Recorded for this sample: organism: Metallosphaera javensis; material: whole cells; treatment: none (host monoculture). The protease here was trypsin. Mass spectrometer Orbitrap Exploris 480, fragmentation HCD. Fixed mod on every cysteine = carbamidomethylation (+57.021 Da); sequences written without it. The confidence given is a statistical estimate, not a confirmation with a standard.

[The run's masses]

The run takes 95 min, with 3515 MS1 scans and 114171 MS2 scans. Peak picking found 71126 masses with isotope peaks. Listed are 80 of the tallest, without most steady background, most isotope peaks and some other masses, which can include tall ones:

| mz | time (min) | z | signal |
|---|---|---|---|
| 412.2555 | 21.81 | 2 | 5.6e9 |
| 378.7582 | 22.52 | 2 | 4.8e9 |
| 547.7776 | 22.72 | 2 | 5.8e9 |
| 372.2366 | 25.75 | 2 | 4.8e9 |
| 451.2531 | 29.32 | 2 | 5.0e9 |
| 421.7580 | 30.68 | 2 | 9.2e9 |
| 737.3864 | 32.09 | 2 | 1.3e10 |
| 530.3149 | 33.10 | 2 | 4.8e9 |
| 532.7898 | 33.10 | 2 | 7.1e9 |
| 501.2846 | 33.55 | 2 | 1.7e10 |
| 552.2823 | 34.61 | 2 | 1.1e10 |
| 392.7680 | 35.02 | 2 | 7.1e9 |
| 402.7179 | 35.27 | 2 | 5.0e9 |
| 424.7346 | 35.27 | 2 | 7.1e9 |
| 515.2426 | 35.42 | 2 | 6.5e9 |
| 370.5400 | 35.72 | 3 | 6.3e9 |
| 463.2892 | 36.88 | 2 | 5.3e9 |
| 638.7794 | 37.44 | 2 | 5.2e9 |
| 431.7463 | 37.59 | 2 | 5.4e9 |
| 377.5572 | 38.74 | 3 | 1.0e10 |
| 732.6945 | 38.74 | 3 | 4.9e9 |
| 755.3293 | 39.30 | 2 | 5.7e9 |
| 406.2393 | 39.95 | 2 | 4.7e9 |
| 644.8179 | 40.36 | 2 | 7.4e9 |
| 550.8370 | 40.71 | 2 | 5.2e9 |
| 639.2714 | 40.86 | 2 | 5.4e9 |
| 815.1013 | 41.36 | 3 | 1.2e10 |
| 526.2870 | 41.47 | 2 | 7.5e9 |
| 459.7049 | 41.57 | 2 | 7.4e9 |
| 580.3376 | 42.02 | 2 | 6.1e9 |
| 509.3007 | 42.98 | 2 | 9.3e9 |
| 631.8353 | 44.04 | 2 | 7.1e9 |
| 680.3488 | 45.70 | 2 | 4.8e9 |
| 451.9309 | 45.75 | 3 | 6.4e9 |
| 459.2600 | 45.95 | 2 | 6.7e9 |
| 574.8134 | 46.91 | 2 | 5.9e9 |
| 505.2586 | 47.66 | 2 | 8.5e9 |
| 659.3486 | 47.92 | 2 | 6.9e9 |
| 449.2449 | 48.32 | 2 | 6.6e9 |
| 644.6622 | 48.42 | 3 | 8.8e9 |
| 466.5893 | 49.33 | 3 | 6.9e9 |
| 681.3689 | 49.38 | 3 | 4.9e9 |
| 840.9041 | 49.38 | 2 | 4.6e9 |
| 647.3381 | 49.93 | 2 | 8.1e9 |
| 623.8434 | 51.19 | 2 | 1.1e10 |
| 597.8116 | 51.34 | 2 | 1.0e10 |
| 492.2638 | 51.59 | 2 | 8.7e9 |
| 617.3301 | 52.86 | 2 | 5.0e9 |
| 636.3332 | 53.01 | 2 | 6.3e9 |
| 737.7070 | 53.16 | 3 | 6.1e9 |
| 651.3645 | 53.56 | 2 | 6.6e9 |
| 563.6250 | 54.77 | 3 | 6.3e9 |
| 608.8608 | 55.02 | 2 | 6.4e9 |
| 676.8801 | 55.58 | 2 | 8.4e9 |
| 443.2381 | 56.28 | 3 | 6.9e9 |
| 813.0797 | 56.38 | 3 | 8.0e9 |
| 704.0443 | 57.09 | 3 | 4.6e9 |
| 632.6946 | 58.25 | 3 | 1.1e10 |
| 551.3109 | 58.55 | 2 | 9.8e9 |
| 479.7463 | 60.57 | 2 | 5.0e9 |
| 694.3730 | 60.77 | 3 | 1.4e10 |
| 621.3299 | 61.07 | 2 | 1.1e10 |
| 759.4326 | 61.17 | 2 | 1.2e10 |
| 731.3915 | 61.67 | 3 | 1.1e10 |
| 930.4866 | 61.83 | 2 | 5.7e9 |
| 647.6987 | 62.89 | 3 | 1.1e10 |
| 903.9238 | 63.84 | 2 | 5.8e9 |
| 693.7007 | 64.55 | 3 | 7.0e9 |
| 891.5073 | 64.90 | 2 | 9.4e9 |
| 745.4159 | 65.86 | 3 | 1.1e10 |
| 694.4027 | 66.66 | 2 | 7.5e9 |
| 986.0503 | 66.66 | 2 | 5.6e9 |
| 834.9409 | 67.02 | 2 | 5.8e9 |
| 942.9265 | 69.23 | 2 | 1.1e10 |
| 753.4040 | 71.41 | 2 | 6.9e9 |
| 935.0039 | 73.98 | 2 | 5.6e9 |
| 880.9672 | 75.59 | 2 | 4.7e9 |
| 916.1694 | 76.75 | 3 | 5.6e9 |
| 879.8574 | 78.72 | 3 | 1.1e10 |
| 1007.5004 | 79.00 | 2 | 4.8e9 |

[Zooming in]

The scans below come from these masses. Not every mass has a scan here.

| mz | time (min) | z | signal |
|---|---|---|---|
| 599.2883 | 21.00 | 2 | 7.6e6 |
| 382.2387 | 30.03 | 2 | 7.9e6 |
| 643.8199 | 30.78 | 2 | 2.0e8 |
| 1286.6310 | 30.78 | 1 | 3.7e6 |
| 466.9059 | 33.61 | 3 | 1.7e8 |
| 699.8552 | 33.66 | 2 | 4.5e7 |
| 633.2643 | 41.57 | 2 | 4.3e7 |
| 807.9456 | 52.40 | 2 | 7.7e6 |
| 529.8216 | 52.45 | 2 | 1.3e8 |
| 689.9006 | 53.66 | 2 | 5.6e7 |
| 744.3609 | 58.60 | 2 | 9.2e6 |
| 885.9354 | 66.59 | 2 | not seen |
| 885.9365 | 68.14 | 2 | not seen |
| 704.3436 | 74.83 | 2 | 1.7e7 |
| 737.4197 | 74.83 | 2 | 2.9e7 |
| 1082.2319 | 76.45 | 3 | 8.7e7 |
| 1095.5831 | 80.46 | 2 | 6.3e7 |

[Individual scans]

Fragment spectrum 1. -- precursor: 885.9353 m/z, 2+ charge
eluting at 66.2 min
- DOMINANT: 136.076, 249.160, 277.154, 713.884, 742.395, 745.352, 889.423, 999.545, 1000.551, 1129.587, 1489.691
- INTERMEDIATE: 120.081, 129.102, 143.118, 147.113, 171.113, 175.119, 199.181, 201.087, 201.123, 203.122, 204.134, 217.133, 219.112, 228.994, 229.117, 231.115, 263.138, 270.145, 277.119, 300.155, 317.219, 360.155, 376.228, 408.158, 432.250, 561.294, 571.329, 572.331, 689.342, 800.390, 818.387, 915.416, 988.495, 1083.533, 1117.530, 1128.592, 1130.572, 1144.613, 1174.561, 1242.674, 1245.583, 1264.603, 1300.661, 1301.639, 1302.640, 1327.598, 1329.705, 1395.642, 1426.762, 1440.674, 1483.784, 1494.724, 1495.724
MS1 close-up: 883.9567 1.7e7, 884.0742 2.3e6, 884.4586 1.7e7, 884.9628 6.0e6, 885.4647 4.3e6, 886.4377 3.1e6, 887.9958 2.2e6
Suggested sequence: IYVMFEVAEQEDLGK - high
Ions assigned:
- immonium F, 120.081
- y1-H2O, 129.102
- immonium Y, 136.076
- y1, 147.113
- y2, 204.134
- a2, 249.160
- b2, 277.154
- EVA internal, 300.155
- y3, 317.219
- b3, 376.228
- MFE internal, 408.158
- y4, 432.250
- y5, 561.294
- y6, 689.342
- y7-H2O, 800.390
- y7, 818.387
- y8, 889.423
- y9, 988.495
- y10, 1117.530
- y11, 1264.603
- y12, 1395.642
- y13, 1494.724
- y13 M+1, 1495.724

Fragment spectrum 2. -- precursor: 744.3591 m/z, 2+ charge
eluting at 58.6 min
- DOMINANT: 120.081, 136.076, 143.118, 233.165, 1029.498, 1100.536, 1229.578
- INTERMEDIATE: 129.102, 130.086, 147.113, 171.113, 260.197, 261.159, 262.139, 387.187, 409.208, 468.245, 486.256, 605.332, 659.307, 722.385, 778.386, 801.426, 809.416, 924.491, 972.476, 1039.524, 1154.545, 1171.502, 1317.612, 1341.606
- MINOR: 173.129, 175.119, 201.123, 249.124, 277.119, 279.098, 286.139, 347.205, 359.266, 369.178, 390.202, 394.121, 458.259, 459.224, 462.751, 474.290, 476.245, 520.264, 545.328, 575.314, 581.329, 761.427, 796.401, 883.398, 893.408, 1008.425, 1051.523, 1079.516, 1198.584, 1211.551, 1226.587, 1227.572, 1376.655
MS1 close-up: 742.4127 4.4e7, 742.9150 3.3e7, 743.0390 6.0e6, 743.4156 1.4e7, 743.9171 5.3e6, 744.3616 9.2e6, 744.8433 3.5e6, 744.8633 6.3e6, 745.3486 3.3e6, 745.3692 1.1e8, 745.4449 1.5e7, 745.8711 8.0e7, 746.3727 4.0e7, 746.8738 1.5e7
Suggested sequence: GLYDDYRPVFDK - high
Ions assigned:
- immonium F, 120.081
- y1-H2O, 129.102
- y1-NH3, 130.086
- immonium Y, 136.076
- a2, 143.118
- y1, 147.113
- b2, 171.113
- y2, 262.139
- YD internal, 279.098
- y3, 409.208
- PVFD internal, 459.224
- y7++, 462.751
- y8++, 520.264
- y5, 605.332
- y10++, 659.307
- y6, 761.427
- b7, 883.398
- y7, 924.491
- y8, 1039.524
- a9, 1051.523
- b9, 1079.516
- y9, 1154.545
- a10, 1198.584
- b10, 1226.587
- y10, 1317.612
- b11, 1341.606

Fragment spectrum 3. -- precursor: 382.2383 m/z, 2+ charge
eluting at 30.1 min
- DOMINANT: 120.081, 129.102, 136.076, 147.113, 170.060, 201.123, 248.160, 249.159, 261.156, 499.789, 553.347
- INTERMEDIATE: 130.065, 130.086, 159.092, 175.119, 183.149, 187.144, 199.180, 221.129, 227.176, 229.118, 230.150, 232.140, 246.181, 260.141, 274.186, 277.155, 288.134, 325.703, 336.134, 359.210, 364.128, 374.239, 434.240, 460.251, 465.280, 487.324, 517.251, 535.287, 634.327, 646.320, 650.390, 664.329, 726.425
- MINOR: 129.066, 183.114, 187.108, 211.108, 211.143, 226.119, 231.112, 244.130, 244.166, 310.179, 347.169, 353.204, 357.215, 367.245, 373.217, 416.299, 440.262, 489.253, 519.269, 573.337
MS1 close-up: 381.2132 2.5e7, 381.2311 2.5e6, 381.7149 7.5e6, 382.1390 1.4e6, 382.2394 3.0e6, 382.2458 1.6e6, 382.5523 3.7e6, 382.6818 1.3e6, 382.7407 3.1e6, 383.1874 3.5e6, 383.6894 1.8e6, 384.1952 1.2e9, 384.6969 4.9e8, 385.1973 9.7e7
Suggested sequence: YLILGGK - medium
Ions assigned:
- y1-H2O, 129.102
- y1-NH3, 130.086
- immonium Y, 136.076
- y1, 147.113
- y2-NH3, 187.108
- y3-NH3, 244.130
- y5++, 244.166
- a2, 249.159
- y3, 261.156
- b2, 277.155
- y4-NH3, 357.215
- y4, 374.239
- y5, 487.324

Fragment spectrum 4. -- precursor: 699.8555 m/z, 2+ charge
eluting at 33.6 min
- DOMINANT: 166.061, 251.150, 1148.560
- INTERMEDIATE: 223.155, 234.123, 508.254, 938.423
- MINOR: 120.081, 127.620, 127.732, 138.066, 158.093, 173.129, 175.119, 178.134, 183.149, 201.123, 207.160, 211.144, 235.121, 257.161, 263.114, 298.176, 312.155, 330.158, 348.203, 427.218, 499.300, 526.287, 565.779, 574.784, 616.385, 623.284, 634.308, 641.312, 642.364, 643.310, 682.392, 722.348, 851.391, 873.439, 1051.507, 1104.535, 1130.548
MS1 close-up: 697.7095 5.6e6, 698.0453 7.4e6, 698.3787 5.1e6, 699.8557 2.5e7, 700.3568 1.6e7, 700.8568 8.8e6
Suggested sequence: IHPLSEVDTMTR - high
Ions assigned:
- y1-NH3, 158.093
- LS-CO internal, 173.129
- y1, 175.119
- PL-CO internal, 183.149
- LS internal, 201.123
- PL internal, 211.144
- a2, 223.155
- HP internal, 235.121
- b2, 251.150
- PLS internal, 298.176
- b3, 348.203
- PLSE internal, 427.218
- y4, 508.254
- PLSEV internal, 526.287
- y10-H2O++, 565.779
- y10++, 574.784
- y5, 623.284
- y11-H2O++, 634.308
- PLSEVD internal, 641.312
- y11++, 643.310
- y6, 722.348
- y7, 851.391
- b8-H2O, 873.439
- y8, 938.423
- y9, 1051.507
- y10-H2O, 1130.548
- y10, 1148.560

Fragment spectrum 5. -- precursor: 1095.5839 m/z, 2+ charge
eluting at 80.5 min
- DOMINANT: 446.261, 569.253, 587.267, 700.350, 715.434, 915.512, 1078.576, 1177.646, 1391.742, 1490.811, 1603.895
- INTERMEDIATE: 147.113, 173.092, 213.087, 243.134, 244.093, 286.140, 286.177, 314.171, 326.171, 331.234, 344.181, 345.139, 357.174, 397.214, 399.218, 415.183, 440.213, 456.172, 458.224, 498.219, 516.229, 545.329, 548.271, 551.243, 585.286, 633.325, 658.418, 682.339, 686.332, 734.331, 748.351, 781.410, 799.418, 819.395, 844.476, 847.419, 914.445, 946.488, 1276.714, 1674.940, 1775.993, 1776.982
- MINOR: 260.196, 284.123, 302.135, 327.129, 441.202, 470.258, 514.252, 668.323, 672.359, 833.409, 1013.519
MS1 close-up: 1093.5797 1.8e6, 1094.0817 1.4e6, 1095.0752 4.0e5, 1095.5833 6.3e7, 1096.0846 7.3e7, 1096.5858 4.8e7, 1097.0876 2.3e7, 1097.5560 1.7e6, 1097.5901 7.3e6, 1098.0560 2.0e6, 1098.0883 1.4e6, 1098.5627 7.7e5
Suggested sequence: GDLETALVDVVYAEGLVDALK - high
Ions assigned:
- y1, 147.113
- TA internal, 173.092
- LE internal, 243.134
- y2, 260.196
- ETA-H2O internal, 284.123
- b3, 286.140
- TAL internal, 286.177
- ETA internal, 302.135
- VDV internal, 314.171
- LET-H2O internal, 326.171
- y3, 331.234
- LET internal, 344.181
- b4, 415.183
- y4, 446.261
- b5-H2O, 498.219
- b5, 516.229
- y5, 545.329
- b6-H2O, 569.253
- b6, 587.267
- y6, 658.418
- a7, 672.359
- b7-H2O, 682.339
- b7, 700.350
- y7, 715.434
- b8-H2O, 781.410
- b8, 799.418
- y8, 844.476
- b9, 914.445
- y9, 915.512
- b10, 1013.519
- y10, 1078.576
- y11, 1177.646
- y12, 1276.714
- y13, 1391.742
- y14, 1490.811
- y15, 1603.895
- y16, 1674.940
- y17, 1775.993
- y17 M+1, 1776.982

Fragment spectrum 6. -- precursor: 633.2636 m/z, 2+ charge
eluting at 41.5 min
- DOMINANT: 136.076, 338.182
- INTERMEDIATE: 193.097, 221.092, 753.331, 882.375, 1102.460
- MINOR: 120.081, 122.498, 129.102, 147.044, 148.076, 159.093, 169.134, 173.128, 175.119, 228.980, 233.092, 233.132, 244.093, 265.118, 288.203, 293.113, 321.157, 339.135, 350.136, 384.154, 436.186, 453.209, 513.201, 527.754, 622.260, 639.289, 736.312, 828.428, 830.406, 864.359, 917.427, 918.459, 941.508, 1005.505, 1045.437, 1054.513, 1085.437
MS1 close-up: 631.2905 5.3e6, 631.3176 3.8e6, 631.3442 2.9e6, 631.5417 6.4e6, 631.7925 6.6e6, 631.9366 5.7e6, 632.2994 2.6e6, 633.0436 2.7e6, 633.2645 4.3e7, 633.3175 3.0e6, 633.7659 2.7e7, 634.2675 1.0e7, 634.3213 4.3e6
Suggested sequence: YGYENWDYR - high
Ions assigned:
- immonium Y, 136.076
- immonium W, 159.093
- y1, 175.119
- a2, 193.097
- b2, 221.092
- EN internal, 244.093
- YE-CO internal, 265.118
- YE internal, 293.113
- y2-NH3, 321.157
- y2, 338.182
- GYE internal, 350.136
- b3, 384.154
- y3-NH3, 436.186
- y3, 453.209
- b4, 513.201
- y4-NH3, 622.260
- y4, 639.289
- y5-NH3, 736.312
- y5, 753.331
- y6-H2O, 864.359
- y6, 882.375
- y7, 1045.437
- y8-NH3, 1085.437
- y8, 1102.460

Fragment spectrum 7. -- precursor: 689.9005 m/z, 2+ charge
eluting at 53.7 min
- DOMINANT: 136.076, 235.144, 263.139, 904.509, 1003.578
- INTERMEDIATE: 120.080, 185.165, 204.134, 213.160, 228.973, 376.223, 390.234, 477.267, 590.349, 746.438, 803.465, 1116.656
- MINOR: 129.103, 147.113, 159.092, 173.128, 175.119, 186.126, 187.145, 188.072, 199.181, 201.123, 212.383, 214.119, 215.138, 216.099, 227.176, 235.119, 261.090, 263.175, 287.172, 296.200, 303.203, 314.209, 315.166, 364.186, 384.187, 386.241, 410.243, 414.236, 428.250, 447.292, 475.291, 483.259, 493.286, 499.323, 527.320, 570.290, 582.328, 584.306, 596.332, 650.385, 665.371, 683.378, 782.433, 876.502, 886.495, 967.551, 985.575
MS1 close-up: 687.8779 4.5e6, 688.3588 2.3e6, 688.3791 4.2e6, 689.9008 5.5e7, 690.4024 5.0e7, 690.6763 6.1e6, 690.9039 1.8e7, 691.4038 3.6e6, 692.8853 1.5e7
Suggested sequence: YVIVTGGVLSSVGK - low / YIVVTGGVLSSVGK - very low
The peaks leave doubt about the order of one residue pair.
Ions assigned (top candidate):
- y1-H2O, 129.103
- immonium Y, 136.076
- y1, 147.113
- VT-CO internal, 173.128
- VI-CO internal, 185.165
- VT internal, 201.123
- y2, 204.134
- VI internal, 213.160
- GGV internal, 214.119
- TGG internal, 216.099
- a2, 235.144
- b2, 263.139
- y3, 303.203
- IVT internal, 314.209
- VTGG internal, 315.166
- b3, 376.223
- y4, 390.234
- b4, 475.291
- y5, 477.267
- y11-H2O++, 493.286
- y6, 590.349
- y8, 746.438
- y9, 803.465
- y10-H2O, 886.495
- y10, 904.509
- y11-H2O, 985.575
- y11, 1003.578
- y12, 1116.656

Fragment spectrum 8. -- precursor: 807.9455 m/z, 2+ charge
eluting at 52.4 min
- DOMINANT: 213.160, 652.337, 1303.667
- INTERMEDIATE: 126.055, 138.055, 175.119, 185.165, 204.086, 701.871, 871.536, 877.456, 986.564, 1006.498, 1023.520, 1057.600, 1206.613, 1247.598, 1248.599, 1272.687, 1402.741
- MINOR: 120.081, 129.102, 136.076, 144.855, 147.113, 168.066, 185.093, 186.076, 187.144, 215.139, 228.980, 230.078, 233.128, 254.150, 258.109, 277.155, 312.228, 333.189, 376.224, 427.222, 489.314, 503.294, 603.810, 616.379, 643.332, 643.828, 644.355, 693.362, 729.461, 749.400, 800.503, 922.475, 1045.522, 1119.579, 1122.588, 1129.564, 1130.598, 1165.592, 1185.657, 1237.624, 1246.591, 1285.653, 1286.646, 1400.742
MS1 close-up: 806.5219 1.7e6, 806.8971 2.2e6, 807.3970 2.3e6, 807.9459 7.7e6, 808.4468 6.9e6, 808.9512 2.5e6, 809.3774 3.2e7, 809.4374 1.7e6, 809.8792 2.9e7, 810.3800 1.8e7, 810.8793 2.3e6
Suggested sequence: ITGASQADAAILAVSAR - fairly high
Ions assigned:
- y1, 175.119
- a2, 187.144
- b2, 215.139
- b3-H2O, 254.150
- y3, 333.189
- y5, 503.294
- y6, 616.379
- y7, 729.461
- y8, 800.503
- y9, 871.536
- y10, 986.564
- y11, 1057.600
- y12, 1185.657
- y13, 1272.687
- y15, 1400.742

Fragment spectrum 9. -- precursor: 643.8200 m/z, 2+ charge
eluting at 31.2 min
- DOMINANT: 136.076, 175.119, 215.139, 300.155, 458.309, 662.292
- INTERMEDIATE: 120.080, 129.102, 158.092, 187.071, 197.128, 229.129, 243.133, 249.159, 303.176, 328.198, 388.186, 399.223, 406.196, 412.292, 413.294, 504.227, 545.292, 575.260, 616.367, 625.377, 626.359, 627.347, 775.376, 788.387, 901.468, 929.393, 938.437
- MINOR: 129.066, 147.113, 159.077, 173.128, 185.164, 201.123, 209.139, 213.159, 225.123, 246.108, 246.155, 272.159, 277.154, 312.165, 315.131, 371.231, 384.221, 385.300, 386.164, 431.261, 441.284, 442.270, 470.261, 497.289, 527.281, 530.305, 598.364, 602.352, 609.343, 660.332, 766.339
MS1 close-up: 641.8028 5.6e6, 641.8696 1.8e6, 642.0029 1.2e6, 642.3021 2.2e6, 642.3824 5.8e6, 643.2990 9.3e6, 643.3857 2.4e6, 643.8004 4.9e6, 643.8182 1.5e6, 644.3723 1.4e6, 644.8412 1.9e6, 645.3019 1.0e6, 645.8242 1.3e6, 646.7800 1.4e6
Suggested sequence: AGADAIQIEDQR - high
Ions assigned:
- b2, 129.066
- y1-NH3, 158.092
- y1, 175.119
- y2, 303.176
- b4, 315.131
- b5, 386.164
- y5, 660.332
- y6, 788.387
- y7, 901.468

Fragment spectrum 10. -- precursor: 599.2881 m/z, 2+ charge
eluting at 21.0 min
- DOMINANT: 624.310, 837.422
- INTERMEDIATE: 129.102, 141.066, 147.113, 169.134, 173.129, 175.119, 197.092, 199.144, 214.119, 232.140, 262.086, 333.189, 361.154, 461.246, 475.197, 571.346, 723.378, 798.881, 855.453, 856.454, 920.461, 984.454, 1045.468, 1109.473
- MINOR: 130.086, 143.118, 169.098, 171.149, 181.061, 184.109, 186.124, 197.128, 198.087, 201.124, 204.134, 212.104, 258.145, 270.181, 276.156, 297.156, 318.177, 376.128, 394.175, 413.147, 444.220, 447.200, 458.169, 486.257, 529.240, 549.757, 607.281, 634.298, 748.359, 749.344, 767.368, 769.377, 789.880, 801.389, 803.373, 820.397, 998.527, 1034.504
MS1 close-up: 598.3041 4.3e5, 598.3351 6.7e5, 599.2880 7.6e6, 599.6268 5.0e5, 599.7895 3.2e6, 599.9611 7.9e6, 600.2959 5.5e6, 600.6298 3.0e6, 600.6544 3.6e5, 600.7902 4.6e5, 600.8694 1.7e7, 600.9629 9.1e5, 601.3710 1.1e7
Suggested sequence: VNM(ox)NVYQTGR - high
Ions assigned:
- y1, 175.119
- a2, 186.124
- b2-NH3, 197.092
- b2, 214.119
- y2, 232.140
- NM(ox) internal, 262.086
- b3-CH4SO, 297.156
- y3, 333.189
- b3, 361.154
- NM(ox)N internal, 376.128
- y4-NH3, 444.220
- a4, 447.200
- b4-NH3, 458.169
- y4, 461.246
- b4, 475.197
- y9++, 549.757
- y5-NH3, 607.281
- y5, 624.310
- y6, 723.378
- b7-CH4SO, 801.389
- y7-NH3, 820.397
- y7, 837.422
- y8-CH4SO, 920.461
- y8, 984.454
- y9-CH4SO, 1034.504

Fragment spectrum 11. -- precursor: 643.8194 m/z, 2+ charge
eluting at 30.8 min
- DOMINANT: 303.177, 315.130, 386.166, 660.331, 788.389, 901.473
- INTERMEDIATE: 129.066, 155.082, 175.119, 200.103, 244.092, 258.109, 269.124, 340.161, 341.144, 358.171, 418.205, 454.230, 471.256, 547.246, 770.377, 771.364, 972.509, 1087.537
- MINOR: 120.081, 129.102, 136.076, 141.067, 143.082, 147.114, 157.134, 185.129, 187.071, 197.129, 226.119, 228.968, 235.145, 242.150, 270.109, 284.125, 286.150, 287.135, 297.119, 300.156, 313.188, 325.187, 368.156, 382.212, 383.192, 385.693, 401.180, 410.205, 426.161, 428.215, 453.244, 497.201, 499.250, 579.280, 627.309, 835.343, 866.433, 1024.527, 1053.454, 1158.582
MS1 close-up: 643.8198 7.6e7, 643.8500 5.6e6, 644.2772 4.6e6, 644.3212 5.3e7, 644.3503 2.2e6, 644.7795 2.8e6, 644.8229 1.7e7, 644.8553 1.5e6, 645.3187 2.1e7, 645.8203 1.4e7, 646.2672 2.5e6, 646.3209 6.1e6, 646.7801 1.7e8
The same precursor as scan 9 and at about the same time. Shared peaks include scan 9's b2, b4, b5, y1, y2, y5, y6 and y7.
Suggested sequence: AGADAIQIEDQR - high
Ions assigned:
- b2, 129.066
- AI-CO internal, 157.134
- y1, 175.119
- AI internal, 185.129
- AD internal, 187.071
- b3, 200.103
- IQ internal, 242.150
- DQ internal, 244.092
- ADA internal, 258.109
- y2-NH3, 286.150
- a4, 287.135
- b4-H2O, 297.119
- DAI internal, 300.156
- y2, 303.177
- AIQ internal, 313.188
- b4, 315.130
- a5, 358.171
- b5-H2O, 368.156
- y6-H2O++, 385.693
- b5, 386.166
- y3-NH3, 401.180
- y3, 418.205
- DAIQ internal, 428.215
- a6, 471.256
- b6, 499.250
- y4, 547.246
- b7, 627.309
- y5, 660.331
- y6-H2O, 770.377
- y6-NH3, 771.364
- y6, 788.389
- y7, 901.473
- y8, 972.509
- y9, 1087.537
- y10, 1158.582

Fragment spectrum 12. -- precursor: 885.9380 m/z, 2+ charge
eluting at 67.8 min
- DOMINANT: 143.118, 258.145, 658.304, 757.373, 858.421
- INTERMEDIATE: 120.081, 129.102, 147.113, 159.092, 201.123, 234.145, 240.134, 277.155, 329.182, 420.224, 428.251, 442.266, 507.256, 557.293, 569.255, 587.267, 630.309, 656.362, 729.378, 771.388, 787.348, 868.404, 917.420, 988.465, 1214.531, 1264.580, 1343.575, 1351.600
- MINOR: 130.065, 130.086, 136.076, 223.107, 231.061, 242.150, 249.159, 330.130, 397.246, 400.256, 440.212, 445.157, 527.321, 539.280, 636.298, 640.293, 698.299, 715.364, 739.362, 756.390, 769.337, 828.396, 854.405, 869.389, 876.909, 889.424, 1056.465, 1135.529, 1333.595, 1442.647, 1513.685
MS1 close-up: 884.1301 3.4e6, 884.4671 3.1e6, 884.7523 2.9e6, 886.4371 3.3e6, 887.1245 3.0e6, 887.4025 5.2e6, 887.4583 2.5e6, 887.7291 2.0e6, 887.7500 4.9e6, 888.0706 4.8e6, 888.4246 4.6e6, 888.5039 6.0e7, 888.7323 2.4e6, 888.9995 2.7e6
The same precursor as scan 1, but 2 min later. Recurring here: that scan's b2, y1 and y8.
Suggested sequence: IYVMFEVAEQEDLGK - fairly high
Ions assigned:
- immonium F, 120.081
- y1-H2O, 129.102
- y1-NH3, 130.086
- immonium Y, 136.076
- y1, 147.113
- a2, 249.159
- b2, 277.155
- b4, 507.256
- y13-NH3++, 739.362
- y8, 889.424

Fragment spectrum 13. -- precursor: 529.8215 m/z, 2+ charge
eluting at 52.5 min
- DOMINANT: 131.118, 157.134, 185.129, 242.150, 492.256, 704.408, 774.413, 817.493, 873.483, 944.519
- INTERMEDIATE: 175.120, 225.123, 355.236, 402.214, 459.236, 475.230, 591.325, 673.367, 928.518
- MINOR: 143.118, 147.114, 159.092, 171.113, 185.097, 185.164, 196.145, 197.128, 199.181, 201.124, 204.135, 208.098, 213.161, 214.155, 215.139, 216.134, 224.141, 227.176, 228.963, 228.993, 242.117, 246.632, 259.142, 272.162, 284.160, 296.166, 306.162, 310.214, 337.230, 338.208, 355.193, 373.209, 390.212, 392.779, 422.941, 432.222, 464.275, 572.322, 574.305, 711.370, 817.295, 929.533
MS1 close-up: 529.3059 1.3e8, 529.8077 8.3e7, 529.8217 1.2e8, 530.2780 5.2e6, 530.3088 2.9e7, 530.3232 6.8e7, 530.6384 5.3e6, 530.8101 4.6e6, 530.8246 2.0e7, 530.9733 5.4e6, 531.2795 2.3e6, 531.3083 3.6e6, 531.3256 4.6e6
Suggested sequence: LQLIVPGYR - high
Ions assigned:
- y1, 175.120
- IV-CO internal, 185.164
- VP internal, 197.128
- LI-CO internal, 199.181
- IV internal, 213.161
- a2, 214.155
- b2-H2O, 224.141
- b2-NH3, 225.123
- LI internal, 227.176
- b2, 242.150
- y4++, 246.632
- y5++, 296.166
- IVP internal, 310.214
- b3-NH3, 338.208
- b3, 355.236
- y4-NH3, 475.230
- y4, 492.256
- y5-NH3, 574.305
- y5, 591.325
- y6, 704.408
- y7, 817.493
- y8-NH3, 928.518

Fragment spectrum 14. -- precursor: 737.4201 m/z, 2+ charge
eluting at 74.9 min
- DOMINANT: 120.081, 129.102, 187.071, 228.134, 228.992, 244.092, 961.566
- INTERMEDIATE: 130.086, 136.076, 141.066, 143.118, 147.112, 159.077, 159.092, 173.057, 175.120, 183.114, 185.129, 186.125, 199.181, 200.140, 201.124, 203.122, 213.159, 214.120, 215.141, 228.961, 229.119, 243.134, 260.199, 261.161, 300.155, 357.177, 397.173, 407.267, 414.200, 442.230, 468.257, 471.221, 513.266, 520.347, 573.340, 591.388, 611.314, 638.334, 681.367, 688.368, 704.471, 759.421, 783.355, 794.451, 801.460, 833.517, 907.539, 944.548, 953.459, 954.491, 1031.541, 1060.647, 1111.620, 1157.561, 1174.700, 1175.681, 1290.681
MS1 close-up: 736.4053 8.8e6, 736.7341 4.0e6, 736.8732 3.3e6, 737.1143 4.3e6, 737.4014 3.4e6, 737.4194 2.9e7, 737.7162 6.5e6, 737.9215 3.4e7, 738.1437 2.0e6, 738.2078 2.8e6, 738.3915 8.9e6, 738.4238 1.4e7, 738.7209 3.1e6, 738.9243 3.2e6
Suggested sequence: GEINIQDIALFLK - high
Ions assigned:
- immonium F, 120.081
- y1-H2O, 129.102
- y1-NH3, 130.086
- y1, 147.112
- a2, 159.077
- b2, 187.071
- y2, 260.199
- b3, 300.155
- EIN internal, 357.177
- b4-NH3, 397.173
- y3, 407.267
- b4, 414.200
- NIQD internal, 471.221
- y4, 520.347
- y5, 591.388
- y6, 704.471
- b9, 954.491
- y9, 1060.647
- y10, 1174.700

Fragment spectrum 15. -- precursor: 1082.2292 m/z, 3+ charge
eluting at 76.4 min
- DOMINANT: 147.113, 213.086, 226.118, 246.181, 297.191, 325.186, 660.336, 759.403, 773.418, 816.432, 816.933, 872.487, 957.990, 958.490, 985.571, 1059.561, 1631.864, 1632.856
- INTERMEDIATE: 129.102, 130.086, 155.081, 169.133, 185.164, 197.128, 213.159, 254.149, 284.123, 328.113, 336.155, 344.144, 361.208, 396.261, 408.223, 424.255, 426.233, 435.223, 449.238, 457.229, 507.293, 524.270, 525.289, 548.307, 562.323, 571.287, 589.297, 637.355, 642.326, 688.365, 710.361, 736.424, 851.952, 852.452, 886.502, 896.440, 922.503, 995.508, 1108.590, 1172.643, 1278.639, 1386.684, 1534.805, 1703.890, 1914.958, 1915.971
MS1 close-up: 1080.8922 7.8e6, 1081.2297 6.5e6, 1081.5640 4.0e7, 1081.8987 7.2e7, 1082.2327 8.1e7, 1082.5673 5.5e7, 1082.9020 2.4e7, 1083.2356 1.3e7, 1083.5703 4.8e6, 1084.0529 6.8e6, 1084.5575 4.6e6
Suggested sequence: VPGSVTYAIIVEDPDAPGGTFVHWVIYN(deam)VK - fairly high
Ions assigned:
- y1-H2O, 129.102
- y1-NH3, 130.086
- y1, 147.113
- a2, 169.133
- b2, 197.128
- y2, 246.181
- b3, 254.149
- y3, 361.208
- y4, 524.270
- y5, 637.355
- y6, 736.424
- y7, 922.503
- y8, 1059.561

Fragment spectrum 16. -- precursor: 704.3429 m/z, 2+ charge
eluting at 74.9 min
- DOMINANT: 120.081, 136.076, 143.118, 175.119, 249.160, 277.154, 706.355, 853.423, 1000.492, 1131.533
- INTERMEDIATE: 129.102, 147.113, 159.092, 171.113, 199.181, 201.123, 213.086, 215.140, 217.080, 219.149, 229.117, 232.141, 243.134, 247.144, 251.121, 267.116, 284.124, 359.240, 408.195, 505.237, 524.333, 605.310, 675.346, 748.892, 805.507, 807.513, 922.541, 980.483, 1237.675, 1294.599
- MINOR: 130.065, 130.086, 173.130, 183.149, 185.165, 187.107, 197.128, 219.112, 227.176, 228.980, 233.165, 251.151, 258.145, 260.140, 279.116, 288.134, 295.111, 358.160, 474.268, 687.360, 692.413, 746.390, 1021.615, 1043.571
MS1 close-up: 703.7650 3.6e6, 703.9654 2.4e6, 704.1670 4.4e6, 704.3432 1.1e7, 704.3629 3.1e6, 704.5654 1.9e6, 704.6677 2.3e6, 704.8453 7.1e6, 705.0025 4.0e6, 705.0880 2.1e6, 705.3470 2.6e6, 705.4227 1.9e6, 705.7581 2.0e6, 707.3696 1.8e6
Suggested sequence: IYMFFTMDALR - high
Ions assigned:
- immonium F, 120.081
- immonium Y, 136.076
- y1, 175.119
- a2, 249.160
- MF-CO internal, 251.121
- YM-CO internal, 267.116
- b2, 277.154
- MF internal, 279.116
- YM internal, 295.111
- y3, 359.240
- b3, 408.195
- y4, 474.268
- y5, 605.310
- y6, 706.355
- y7, 853.423
- y8, 1000.492
- y9, 1131.533
- y10, 1294.599

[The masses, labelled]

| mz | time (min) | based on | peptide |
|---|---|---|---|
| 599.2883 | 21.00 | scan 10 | VNM(ox)NVYQTGR |
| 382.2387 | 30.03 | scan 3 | YLILGGK (uncertain) |
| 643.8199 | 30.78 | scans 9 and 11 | AGADAIQIEDQR |
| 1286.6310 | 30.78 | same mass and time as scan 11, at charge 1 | AGADAIQIEDQR |
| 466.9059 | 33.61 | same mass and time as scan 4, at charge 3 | IHPLSEVDTMTR |
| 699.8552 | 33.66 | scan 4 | IHPLSEVDTMTR |
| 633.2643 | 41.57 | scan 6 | YGYENWDYR |
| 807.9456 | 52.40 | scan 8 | ITGASQADAAILAVSAR |
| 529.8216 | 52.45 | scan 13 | LQLIVPGYR |
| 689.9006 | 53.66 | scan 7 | YVIVTGGVLSSVGK (uncertain) |
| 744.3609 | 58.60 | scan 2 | GLYDDYRPVFDK |
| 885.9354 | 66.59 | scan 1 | IYVMFEVAEQEDLGK |
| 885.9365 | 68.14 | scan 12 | IYVMFEVAEQEDLGK |
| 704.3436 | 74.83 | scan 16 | IYMFFTMDALR |
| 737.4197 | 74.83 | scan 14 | GEINIQDIALFLK |
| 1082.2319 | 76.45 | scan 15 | VPGSVTYAIIVEDPDAPGGTFVHWVIYN(deam)VK |
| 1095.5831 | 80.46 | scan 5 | GDLETALVDVVYAEGLVDALK |